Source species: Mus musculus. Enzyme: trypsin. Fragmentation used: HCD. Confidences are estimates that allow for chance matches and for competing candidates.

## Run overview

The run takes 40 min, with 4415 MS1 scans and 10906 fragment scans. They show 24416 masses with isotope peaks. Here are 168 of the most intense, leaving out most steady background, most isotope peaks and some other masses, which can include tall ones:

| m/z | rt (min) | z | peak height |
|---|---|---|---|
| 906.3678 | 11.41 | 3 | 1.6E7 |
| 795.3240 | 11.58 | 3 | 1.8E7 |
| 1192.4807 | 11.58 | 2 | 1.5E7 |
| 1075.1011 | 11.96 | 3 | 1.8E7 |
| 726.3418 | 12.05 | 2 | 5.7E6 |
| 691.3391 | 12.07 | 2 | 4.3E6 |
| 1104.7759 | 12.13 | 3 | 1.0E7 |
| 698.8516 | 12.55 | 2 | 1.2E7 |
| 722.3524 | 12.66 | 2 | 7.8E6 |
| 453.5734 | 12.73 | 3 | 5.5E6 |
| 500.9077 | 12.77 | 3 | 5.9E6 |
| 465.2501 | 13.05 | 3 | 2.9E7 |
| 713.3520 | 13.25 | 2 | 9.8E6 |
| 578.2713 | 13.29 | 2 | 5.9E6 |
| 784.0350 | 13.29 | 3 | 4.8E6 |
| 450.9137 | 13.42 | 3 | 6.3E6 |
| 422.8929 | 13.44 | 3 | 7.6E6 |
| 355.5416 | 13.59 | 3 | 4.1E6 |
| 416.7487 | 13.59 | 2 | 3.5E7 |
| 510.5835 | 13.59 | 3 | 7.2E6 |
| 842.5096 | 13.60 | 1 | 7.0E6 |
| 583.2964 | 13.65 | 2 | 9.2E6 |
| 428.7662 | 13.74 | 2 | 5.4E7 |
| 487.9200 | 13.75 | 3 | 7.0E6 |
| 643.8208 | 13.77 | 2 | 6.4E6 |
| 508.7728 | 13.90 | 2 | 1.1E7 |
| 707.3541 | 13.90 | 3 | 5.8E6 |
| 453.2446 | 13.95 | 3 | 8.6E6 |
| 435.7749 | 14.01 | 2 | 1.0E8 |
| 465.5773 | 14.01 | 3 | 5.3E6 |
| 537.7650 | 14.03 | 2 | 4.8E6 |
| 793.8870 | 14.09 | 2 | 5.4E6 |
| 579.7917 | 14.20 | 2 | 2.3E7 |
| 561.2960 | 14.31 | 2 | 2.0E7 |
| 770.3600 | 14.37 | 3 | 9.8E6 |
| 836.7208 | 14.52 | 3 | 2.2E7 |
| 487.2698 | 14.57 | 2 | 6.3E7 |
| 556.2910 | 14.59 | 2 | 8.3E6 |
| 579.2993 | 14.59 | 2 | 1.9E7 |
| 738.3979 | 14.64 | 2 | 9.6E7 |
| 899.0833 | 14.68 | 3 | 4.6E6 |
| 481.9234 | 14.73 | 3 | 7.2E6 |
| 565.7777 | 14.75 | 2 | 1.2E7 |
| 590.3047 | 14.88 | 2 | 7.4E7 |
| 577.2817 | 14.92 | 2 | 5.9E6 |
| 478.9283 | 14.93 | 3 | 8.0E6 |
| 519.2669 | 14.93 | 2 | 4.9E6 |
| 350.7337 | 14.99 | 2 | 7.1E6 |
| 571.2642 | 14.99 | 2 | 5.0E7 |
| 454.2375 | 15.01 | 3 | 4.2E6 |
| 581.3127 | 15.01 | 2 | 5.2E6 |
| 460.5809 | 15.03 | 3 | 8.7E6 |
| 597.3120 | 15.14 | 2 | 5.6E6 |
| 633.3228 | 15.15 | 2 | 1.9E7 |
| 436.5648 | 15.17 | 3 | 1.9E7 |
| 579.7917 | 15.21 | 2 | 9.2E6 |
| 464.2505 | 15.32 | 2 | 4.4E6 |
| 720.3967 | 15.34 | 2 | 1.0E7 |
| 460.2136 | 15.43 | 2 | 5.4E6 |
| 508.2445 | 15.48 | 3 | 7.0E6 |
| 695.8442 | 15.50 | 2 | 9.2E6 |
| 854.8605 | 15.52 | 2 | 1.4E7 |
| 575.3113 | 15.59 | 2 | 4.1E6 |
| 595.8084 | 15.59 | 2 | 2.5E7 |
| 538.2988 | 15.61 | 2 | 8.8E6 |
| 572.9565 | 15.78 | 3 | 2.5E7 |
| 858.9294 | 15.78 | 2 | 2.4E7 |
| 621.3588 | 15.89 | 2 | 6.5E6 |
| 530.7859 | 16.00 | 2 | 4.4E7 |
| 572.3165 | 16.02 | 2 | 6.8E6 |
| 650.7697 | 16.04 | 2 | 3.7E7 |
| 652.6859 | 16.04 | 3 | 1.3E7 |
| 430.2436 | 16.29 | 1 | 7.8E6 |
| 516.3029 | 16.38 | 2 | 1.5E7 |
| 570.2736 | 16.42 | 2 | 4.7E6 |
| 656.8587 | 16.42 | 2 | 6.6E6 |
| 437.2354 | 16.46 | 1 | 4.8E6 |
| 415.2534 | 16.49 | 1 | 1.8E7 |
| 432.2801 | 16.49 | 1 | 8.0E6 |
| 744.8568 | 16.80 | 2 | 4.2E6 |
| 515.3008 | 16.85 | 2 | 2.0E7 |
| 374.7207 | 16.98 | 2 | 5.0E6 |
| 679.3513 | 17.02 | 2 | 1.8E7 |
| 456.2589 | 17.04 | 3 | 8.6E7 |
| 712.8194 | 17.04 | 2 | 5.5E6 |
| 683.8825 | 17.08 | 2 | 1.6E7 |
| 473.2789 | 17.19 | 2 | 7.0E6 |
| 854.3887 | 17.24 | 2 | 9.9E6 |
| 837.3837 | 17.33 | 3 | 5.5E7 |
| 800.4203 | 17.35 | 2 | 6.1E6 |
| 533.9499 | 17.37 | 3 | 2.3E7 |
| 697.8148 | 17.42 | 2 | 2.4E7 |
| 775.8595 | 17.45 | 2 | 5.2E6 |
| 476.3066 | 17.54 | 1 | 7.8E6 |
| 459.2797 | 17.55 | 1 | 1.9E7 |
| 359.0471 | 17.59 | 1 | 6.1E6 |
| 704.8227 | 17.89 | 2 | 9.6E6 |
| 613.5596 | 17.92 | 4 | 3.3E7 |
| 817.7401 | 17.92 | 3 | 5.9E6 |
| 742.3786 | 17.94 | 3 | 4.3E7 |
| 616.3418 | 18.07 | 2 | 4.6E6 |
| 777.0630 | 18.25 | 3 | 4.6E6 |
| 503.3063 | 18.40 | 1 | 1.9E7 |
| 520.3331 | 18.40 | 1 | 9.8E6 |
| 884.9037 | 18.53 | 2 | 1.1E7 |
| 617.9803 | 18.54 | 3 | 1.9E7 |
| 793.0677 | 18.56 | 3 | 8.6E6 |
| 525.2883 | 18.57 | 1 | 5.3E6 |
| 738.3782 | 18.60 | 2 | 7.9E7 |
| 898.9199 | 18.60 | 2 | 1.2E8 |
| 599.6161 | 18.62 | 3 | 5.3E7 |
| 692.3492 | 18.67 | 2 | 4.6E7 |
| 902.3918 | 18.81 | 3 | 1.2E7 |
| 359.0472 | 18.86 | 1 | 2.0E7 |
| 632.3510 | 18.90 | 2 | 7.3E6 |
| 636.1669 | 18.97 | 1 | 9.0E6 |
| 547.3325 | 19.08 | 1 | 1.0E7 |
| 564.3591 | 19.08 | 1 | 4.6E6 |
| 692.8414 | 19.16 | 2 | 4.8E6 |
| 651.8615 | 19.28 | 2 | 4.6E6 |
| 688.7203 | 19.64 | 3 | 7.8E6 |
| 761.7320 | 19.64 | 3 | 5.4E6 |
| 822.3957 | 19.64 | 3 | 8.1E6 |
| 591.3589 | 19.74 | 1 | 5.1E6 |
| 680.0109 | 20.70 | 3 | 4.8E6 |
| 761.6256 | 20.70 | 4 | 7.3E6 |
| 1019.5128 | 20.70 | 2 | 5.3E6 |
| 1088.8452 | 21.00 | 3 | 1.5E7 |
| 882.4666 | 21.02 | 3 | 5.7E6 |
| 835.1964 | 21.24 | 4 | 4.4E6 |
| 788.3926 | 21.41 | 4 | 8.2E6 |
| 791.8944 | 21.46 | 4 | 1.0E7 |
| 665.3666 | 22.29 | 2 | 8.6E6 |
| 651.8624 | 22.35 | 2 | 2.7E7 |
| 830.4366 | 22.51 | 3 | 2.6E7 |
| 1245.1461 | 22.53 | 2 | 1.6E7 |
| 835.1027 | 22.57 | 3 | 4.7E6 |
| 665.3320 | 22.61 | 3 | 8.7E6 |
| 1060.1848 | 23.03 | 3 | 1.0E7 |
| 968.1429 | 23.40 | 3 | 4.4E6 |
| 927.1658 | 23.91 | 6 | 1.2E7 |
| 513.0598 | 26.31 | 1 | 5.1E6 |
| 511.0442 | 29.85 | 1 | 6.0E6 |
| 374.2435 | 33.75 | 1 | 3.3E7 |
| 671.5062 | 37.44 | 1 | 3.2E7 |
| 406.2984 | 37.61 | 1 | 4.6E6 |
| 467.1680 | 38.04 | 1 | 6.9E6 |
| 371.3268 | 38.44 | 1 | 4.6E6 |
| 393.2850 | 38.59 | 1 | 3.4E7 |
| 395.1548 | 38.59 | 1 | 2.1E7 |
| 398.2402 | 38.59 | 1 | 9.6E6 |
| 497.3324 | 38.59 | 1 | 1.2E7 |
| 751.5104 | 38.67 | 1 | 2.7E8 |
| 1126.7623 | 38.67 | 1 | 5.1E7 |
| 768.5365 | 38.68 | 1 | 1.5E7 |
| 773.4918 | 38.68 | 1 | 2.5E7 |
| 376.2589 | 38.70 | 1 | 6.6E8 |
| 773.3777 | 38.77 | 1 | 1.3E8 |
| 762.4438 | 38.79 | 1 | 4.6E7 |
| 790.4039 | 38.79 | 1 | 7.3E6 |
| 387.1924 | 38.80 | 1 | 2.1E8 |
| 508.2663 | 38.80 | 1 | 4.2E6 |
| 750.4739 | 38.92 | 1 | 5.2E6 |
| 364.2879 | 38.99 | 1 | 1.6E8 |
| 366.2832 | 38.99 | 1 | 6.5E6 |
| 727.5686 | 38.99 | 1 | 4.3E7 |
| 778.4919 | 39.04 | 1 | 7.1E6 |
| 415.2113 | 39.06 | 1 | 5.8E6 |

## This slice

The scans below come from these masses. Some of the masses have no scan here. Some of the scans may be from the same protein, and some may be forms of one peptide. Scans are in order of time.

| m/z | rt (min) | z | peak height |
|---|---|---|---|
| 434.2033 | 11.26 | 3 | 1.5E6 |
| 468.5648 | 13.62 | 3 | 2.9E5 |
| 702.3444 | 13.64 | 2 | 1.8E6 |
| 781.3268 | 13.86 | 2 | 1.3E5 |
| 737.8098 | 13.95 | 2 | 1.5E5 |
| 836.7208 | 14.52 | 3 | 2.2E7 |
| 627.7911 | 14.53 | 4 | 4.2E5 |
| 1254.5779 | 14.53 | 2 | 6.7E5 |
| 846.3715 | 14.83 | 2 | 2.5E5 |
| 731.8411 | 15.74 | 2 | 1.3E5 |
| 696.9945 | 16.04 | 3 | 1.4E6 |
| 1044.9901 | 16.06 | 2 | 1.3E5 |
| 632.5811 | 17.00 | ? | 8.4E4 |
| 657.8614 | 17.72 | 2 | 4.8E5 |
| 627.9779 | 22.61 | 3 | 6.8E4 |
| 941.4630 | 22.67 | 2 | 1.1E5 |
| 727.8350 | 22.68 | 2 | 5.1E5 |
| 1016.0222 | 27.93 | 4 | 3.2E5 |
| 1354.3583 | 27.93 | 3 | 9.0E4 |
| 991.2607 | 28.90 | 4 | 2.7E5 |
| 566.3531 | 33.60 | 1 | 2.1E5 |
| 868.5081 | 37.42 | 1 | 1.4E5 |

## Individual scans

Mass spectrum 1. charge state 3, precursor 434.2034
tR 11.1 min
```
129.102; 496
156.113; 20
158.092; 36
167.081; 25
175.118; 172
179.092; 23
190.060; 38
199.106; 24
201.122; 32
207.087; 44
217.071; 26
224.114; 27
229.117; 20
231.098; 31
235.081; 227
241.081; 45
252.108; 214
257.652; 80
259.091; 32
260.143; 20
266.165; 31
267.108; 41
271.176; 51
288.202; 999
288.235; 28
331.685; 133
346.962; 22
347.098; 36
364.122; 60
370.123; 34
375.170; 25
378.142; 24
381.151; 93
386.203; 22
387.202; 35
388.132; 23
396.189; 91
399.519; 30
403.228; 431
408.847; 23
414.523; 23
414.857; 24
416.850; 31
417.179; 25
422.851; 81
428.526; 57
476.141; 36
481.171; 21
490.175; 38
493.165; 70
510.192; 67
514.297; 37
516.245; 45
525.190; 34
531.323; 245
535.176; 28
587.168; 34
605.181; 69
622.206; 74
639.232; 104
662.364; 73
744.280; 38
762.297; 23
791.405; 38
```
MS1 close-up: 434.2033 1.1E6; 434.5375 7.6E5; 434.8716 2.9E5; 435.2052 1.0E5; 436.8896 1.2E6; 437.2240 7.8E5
Peaks accounted for:
175.118  y1 +R
288.202  y2 +L
403.228  y3 +D
531.323  y4 +K
266.165  y4^2
662.364  y5 +M
331.685  y5^2
791.405  y6 +E
396.189  y9^3 +HEE
252.108  b2 +NH
381.151  b3 +E
510.192  b4 +E
639.232  b5 +E
158.092  y1-NH3
271.176  y2-NH3
386.203  y3-NH3
514.297  y4-NH3
257.652  y4-NH3^2
387.202  y6-H2O^2
516.245  y8-H2O^2
235.081  b2-NH3
364.122  b3-NH3
493.165  b4-NH3
622.206  b5-NH3
224.114  a2
428.526  precursor-NH3^3
201.122  internal-DL-CO
229.117  internal-DL
231.098  internal-EE-CO
241.081  internal-EE-H2O
259.091  internal-EE
260.143  internal-MK
267.108  internal-HE
370.123  internal-EEE-H2O
375.170  internal-MKD
388.132  internal-EEE
525.190  internal-HEEE
Proposed sequence: NHEEEMKDLR
ID confidence: 0.99
Source protein: Keratin, type I cytoskeletal 10 (KRT10, P13645, Homo sapiens) (or a close relative), a common contaminant

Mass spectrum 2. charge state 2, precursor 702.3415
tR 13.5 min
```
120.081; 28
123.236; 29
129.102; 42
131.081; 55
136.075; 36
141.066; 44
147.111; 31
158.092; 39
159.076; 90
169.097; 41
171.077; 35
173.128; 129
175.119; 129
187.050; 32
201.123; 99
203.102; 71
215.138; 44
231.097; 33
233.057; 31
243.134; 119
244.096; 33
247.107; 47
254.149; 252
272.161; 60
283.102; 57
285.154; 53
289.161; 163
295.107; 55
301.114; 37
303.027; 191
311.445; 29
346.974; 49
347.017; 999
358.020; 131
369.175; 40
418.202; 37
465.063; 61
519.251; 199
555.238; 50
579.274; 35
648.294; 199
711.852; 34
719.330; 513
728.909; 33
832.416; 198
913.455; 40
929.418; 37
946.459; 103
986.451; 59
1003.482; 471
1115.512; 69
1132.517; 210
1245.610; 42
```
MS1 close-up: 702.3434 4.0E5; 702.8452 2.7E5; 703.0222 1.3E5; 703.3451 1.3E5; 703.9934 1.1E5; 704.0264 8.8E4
Peaks accounted for:
175.119  y1 +R
289.161  y2 +N
418.202  y3 +E
519.251  y4 +T
648.294  y5 +E
719.330  y6 +A
832.416  y7 +L
946.459  y8 +N
1003.482  y9 +G
1132.517  y10 +E
1245.610  y11 +L
159.076  b2 +AS
272.161  b3 +L
1115.512  b11
158.092  y1-NH3
929.418  y8-NH3
986.451  y9-NH3
141.066  b2-H2O
254.149  b3-H2O
555.238  b6-NH3
131.081  a2
173.128  internal-SL-CO
201.123  internal-SL
203.102  internal-ET-CO
215.138  internal-LE-CO
231.097  internal-ET
243.134  internal-LE
283.102  internal-EGN-H2O
285.154  internal-GNL
301.114  internal-EGN
Proposed sequence: ASLEGNLAETENR
ID confidence: 0.99
Source protein: Keratin, type I cytoskeletal 17 (KRT17, Q04695, Homo sapiens) (or a close relative), a common contaminant

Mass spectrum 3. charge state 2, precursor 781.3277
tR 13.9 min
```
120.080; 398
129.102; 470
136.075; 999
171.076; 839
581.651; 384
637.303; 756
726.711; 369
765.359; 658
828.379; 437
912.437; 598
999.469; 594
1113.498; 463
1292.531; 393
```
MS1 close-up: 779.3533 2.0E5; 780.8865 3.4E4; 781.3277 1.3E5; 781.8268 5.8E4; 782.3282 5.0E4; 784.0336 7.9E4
Peaks accounted for:
637.303  y7
765.359  y9 +GA
912.437  y10 +F
999.469  y11 +S
1113.498  y13 +GG
120.080  imm F
Proposed sequence: SSCGGGGGSFGAGGGFGSR
ID confidence: 0.90
Source protein: Keratin, type II cytoskeletal 1 (KRT1, P04264, Homo sapiens) (or a close relative), a common contaminant

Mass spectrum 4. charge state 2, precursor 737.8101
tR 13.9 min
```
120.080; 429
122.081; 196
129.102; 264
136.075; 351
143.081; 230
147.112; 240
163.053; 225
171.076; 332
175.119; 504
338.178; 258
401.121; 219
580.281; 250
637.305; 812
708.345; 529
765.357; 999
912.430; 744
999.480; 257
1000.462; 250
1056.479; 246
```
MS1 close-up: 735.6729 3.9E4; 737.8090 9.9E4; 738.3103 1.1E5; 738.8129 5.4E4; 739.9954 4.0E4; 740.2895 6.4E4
Compared with scan 3, this peptide measures about 87.04 Da lighter. Recurring here: scan 3's y7, y9, y10 and y11.
Peaks accounted for:
175.119  y1 +R
580.281  y6
637.305  y7 +G
708.345  y8 +A
765.357  y9 +G
912.430  y10 +F
999.480  y11 +S
1056.479  y12 +G
401.121  b6-H2O
163.053  a2
120.080  imm F
Proposed sequence: SCGGGGGSFGAGGGFGSR
ID confidence: 0.90
Source protein: Keratin, type II cytoskeletal 1 (KRT1, P04264, Homo sapiens) (or a close relative), a common contaminant

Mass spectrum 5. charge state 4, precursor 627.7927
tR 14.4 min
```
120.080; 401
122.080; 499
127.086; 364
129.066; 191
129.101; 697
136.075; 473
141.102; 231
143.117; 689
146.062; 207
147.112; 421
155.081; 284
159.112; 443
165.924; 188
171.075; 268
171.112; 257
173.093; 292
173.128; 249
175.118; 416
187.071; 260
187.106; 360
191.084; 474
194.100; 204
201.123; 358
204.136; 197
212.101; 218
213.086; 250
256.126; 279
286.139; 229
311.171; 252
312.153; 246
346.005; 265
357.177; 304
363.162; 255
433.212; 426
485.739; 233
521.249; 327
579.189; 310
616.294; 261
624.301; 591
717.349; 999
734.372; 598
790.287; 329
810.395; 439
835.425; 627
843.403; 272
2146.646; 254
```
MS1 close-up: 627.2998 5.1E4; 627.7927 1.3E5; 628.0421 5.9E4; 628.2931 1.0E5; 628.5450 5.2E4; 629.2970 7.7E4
Peaks accounted for:
175.118  y1 +R
433.212  y5
734.372  y8 +TIS
835.425  y9 +T
624.301  y13^2
717.349  y15^2 +SV
810.395  y17^2 +SV
579.189  b6
790.287  b8 +PN
616.294  y7-NH3
521.249  y11-H2O^2
191.084  a2
311.171  internal-PNV
Proposed sequence: MSGECAPNVSVSVSTSHTTISGGGSR
ID confidence: 0.90
Source protein: Keratin, type II cytoskeletal 1 (KRT1, P04264, Homo sapiens) (or a close relative), a common contaminant

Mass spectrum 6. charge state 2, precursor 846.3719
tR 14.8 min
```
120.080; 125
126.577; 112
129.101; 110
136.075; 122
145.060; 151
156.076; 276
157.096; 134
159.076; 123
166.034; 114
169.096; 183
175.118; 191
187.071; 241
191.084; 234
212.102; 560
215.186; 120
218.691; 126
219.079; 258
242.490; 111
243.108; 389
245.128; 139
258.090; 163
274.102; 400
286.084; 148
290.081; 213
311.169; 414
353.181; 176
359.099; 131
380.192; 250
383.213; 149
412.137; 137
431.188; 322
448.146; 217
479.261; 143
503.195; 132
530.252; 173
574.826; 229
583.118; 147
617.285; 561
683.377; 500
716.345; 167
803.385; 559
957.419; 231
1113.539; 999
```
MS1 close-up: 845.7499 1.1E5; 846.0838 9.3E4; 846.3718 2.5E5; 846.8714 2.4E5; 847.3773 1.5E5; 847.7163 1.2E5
Peaks accounted for:
156.076  y1 +H
243.108  y2 +S
431.188  y4 +ST
530.252  y5 +V
617.285  y6 +S
716.345  y7 +V
803.385  y8 +S
1113.539  y11 +PNV
219.079  b2 +MS
258.090  b3-H2O
191.084  a2
274.102  internal-SGE
290.081  internal-GEC
311.169  internal-PNV
Proposed sequence: MSGECAPNVSVSVSTSH
ID confidence: 0.99
Source protein: Keratin, type II cytoskeletal 1 (KRT1, P04264, Homo sapiens) (or a close relative), a common contaminant

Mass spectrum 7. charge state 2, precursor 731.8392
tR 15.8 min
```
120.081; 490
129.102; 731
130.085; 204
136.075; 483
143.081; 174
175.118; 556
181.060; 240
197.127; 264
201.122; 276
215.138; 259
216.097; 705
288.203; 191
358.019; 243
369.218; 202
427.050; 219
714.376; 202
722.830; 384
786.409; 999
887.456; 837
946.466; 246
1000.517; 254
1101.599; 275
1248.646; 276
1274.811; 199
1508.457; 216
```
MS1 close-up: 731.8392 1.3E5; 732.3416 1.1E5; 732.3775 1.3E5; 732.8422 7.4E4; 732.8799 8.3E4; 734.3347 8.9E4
Peaks accounted for: none made
Proposed sequence: none found

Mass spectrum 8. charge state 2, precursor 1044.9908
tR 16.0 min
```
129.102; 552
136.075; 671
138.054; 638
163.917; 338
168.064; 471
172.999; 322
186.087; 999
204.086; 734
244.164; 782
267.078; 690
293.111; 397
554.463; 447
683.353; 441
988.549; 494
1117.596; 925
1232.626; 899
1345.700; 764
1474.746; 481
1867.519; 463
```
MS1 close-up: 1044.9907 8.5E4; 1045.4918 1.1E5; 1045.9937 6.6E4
Peaks accounted for:
244.164  y2 +PK
988.549  y9
1117.596  y10 +E
1232.626  y11 +D
1345.700  y12 +L
1474.746  y13 +E
186.087  b2 +GQ
129.102  y1-H2O
267.078  internal-YC
293.111  internal-YE
136.075  imm Y
Proposed sequence: GQYCYELDETAVRPGYPK
ID confidence: 0.90
Source protein: Vitronectin (Vtn, P29788)

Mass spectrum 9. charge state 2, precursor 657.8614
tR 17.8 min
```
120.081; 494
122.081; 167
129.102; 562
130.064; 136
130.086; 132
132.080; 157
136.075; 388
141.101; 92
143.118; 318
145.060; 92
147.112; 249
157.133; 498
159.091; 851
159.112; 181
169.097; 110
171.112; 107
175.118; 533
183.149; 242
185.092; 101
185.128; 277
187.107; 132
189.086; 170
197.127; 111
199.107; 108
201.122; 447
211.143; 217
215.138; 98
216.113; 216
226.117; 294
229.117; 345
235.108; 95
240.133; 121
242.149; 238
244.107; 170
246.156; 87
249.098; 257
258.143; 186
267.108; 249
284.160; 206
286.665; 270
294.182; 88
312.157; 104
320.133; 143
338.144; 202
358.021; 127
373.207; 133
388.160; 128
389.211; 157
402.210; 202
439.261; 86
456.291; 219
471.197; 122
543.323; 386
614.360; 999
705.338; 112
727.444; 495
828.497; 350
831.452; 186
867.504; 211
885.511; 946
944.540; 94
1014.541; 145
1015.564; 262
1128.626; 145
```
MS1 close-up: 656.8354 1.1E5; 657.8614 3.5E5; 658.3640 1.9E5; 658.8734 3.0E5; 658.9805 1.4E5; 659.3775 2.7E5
Peaks accounted for:
175.118  y1 +R
246.156  y2 +A
456.291  y4 +PI
543.323  y5 +S
614.360  y6 +A
727.444  y7 +I
828.497  y8 +T
885.511  y9 +G
187.107  b2 +VS
439.261  y4-NH3
867.504  y9-H2O
169.097  b2-H2O
226.117  b3-H2O
159.112  a2
373.207  internal-TIAS
388.160  internal-SGWG
159.091  imm W
Proposed sequence: VSGWGTIASPIAR
ID confidence: 0.99
Source protein: Kallikrein-14 (Klk14, Q8CGR5)

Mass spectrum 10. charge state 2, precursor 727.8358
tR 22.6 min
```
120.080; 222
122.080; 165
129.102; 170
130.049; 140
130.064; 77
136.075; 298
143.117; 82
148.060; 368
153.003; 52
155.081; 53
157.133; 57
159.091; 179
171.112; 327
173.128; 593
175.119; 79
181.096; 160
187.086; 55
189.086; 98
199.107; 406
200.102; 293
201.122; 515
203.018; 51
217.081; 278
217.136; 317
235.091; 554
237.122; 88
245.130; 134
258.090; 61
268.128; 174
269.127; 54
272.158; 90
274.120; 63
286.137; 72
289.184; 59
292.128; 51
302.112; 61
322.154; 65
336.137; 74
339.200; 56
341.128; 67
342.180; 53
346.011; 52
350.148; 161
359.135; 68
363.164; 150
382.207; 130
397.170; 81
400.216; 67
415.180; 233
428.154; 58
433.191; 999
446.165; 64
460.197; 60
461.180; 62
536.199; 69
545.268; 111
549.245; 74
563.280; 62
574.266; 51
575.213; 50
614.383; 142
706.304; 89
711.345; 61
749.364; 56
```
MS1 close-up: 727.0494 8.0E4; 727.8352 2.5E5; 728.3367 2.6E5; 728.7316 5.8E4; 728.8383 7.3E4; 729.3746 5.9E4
Peaks accounted for:
148.060  y1 +E
235.091  y2 +S
336.137  y3 +T
433.191  y4 +P
536.199  y5 +C
706.304  y7 +LG
201.122  b2 +SI
272.158  b3 +A
400.216  b4 +Q
563.280  b5 +Y
749.364  b6 +W
130.049  y1-H2O
217.081  y2-H2O
415.180  y4-H2O
575.213  y6-H2O
382.207  b4-H2O
545.268  b5-H2O
173.128  a2
143.117  internal-LG-CO
171.112  internal-LG
181.096  internal-PT-H2O
189.086  internal-TS
199.107  internal-PT
200.102  internal-AQ
258.090  internal-GCP
268.128  internal-PTS-H2O
274.120  internal-LGC
286.137  internal-PTS
292.128  internal-QY
322.154  internal-YW-CO
350.148  internal-YW
359.135  internal-GCPT
363.164  internal-AQY
460.197  internal-WLGC
549.245  internal-AQYW
136.075  imm Y
159.091  imm W
Proposed sequence: SIAQYWLGCPTSE
ID confidence: 0.99
Source protein: Vitronectin (Vtn, P29788)

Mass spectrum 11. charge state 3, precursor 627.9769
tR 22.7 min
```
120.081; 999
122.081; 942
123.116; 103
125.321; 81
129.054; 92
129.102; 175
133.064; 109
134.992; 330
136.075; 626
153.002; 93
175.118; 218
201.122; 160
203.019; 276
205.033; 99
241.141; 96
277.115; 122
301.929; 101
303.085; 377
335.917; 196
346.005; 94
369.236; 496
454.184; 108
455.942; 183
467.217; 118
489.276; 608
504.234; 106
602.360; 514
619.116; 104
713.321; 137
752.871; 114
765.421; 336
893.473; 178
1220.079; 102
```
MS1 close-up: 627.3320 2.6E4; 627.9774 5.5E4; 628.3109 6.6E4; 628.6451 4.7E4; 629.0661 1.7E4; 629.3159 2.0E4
Peaks accounted for:
175.118  y1 +R
489.276  y4 +SNL
602.360  y5 +I
765.421  y6 +Y
893.473  y7 +Q
713.321  b6
467.217  b4-H2O
201.122  internal-IS
277.115  internal-FE
120.081  imm F
136.075  imm Y
Proposed sequence: QNLEPMFEQYISNLR
ID confidence: 0.90
Source protein: Keratin, type II cytoskeletal 6A (Krt6a, P50446) (or a close relative), a common contaminant

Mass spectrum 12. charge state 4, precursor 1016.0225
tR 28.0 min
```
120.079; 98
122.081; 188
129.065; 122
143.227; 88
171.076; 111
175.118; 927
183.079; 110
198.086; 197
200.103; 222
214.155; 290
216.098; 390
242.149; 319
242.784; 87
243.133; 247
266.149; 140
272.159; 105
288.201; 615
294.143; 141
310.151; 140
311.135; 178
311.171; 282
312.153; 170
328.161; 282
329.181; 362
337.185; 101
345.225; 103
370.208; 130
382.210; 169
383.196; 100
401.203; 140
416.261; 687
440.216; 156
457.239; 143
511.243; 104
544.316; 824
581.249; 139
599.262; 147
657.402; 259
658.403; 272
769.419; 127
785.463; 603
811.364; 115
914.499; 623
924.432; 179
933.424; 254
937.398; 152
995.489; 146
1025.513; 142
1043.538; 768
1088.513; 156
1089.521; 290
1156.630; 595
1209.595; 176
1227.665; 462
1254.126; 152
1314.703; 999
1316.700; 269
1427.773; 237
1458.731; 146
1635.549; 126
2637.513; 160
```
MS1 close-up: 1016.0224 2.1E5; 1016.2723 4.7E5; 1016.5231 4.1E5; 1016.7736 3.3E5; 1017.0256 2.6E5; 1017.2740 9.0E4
Peaks accounted for:
175.118  y1 +R
288.201  y2 +I
416.261  y3 +Q
544.316  y4 +Q
657.402  y5 +L
785.463  y6 +Q
914.499  y7 +E
1043.538  y8 +E
1156.630  y9 +L
1227.665  y10 +A
1314.703  y11 +S
1427.773  y12 +I
216.098  b2 +QS
329.181  b3 +L
933.424  b17^2
769.419  y13-H2O^2
198.086  b2-H2O
311.171  b3-H2O
312.153  b3-NH3
440.216  b4-H2O
511.243  b5-H2O
599.262  b6-NH3
811.364  b15-NH3^2
924.432  b17-H2O^2
1088.513  b20-H2O^2
1209.595  b22-NH3^2
200.103  internal-QA
214.155  internal-QL-CO
242.149  internal-QL
243.133  internal-LE
272.159  internal-ASL
328.161  internal-QAQ
370.208  internal-QIQ
401.203  internal-SLEA
457.239  internal-QLSQ
Proposed sequence: QSLEASLAETEGRYCVQLSQIQAQISALEEQLQQIR
ID confidence: 0.90
Source protein: Keratin, type I cytoskeletal 10 (KRT10, P13645, Homo sapiens) (or a close relative), a common contaminant

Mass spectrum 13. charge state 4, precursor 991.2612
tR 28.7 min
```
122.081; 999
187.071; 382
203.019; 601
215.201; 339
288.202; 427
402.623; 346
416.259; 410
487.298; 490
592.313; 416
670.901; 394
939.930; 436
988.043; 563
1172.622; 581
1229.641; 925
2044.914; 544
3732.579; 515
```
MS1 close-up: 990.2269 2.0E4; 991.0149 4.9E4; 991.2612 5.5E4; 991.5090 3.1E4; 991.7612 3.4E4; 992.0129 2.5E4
Peaks accounted for:
288.202  y2 +LR
416.259  y3 +Q
487.298  y4 +A
1172.622  y10
1229.641  y11 +G
939.930  b17^2
Proposed sequence: ASLEGNLAETENRYCVQLSQIQGLIGSVEEQLAQLR via the M+2 peak
ID confidence: 0.55
Source protein: Keratin, type I cytoskeletal 17 (KRT17, Q04695, Homo sapiens) (or a close relative), a common contaminant, if the peptide is right

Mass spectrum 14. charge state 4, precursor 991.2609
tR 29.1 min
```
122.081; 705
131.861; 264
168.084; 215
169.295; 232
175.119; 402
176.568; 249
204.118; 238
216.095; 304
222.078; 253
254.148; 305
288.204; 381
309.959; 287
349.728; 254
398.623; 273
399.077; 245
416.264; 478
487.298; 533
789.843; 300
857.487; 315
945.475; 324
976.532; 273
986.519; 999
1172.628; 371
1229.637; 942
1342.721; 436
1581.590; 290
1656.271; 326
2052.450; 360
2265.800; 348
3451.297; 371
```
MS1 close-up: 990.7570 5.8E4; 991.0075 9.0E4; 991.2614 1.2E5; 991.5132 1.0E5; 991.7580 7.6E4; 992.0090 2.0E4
Peaks accounted for:
175.119  y1 +R
288.204  y2 +L
416.264  y3 +Q
487.298  y4 +A
857.487  y7 +EQL
986.519  y8 +E
1172.628  y10 +SV
1229.637  y11 +G
1342.721  y12 +I
976.532  y18-NH3^2
254.148  b3-H2O
Proposed sequence: ASLEGNLAETENRYCVQLSQIQGLIGSVEEQLAQLR via the M+2 peak
ID confidence: 0.80
Source protein: Keratin, type I cytoskeletal 17 (KRT17, Q04695, Homo sapiens) (or a close relative), a common contaminant, if the peptide is right

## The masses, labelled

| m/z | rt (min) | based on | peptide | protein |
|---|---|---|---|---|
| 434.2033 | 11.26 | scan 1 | NHEEEMKDLR | KRT10 of Homo sapiens (or a close relative), a contaminant |
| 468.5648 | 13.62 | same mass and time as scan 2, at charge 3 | ASLEGNLAETENR | KRT17 of Homo sapiens (or a close relative), a contaminant |
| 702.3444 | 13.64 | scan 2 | ASLEGNLAETENR | KRT17 of Homo sapiens (or a close relative), a contaminant |
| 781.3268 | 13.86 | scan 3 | SSCGGGGGSFGAGGGFGSR | KRT1 of Homo sapiens (or a close relative), a contaminant |
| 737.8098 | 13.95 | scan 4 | SCGGGGGSFGAGGGFGSR | KRT1 of Homo sapiens (or a close relative), a contaminant |
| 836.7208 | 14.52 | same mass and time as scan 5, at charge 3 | MSGECAPNVSVSVSTSHTTISGGGSR | KRT1 of Homo sapiens (or a close relative), a contaminant |
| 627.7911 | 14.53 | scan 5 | MSGECAPNVSVSVSTSHTTISGGGSR | KRT1 of Homo sapiens (or a close relative), a contaminant |
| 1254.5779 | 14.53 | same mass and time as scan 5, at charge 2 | MSGECAPNVSVSVSTSHTTISGGGSR | KRT1 of Homo sapiens (or a close relative), a contaminant |
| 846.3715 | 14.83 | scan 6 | MSGECAPNVSVSVSTSH | KRT1 of Homo sapiens (or a close relative), a contaminant |
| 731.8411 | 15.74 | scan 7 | unlabelled | - |
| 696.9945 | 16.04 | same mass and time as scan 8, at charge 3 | GQYCYELDETAVRPGYPK | Vtn |
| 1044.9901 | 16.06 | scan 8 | GQYCYELDETAVRPGYPK | Vtn |
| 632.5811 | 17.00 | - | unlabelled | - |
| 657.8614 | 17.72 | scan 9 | VSGWGTIASPIAR | Klk14 |
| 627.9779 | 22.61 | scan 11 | QNLEPMFEQYISNLR | Krt6a (or a close relative), a contaminant |
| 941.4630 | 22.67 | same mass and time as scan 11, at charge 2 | QNLEPMFEQYISNLR | Krt6a (or a close relative), a contaminant |
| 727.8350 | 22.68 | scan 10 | SIAQYWLGCPTSE | Vtn |
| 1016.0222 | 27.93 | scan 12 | QSLEASLAETEGRYCVQLSQIQAQISALEEQLQQIR | KRT10 of Homo sapiens (or a close relative), a contaminant |
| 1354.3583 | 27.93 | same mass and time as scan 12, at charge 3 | QSLEASLAETEGRYCVQLSQIQAQISALEEQLQQIR | KRT10 of Homo sapiens (or a close relative), a contaminant |
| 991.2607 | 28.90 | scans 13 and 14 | ASLEGNLAETENRYCVQLSQIQGLIGSVEEQLAQLR via the M+2 peak (uncertain) | KRT17 of Homo sapiens (or a close relative), a contaminant, if the peptide is right |
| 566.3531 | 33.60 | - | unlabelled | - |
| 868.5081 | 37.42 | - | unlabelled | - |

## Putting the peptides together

- Scans 1 and 12: 2 peptides of Keratin, type I cytoskeletal 10 (KRT10, P13645, Homo sapiens), a common contaminant. These scans cover residues 286-295 and 387-422 of its 584 residues.
- Scans 3, 4, 5 and 6: 4 peptides of Keratin, type II cytoskeletal 1 (KRT1, P04264, Homo sapiens), a common contaminant. These scans cover residues 47-65 and 493-518 of its 644 residues.
- Scans 8 and 10: 2 peptides of Vitronectin (Vtn, P29788). These scans cover residues 176-193 and 465-477 of its 478 residues.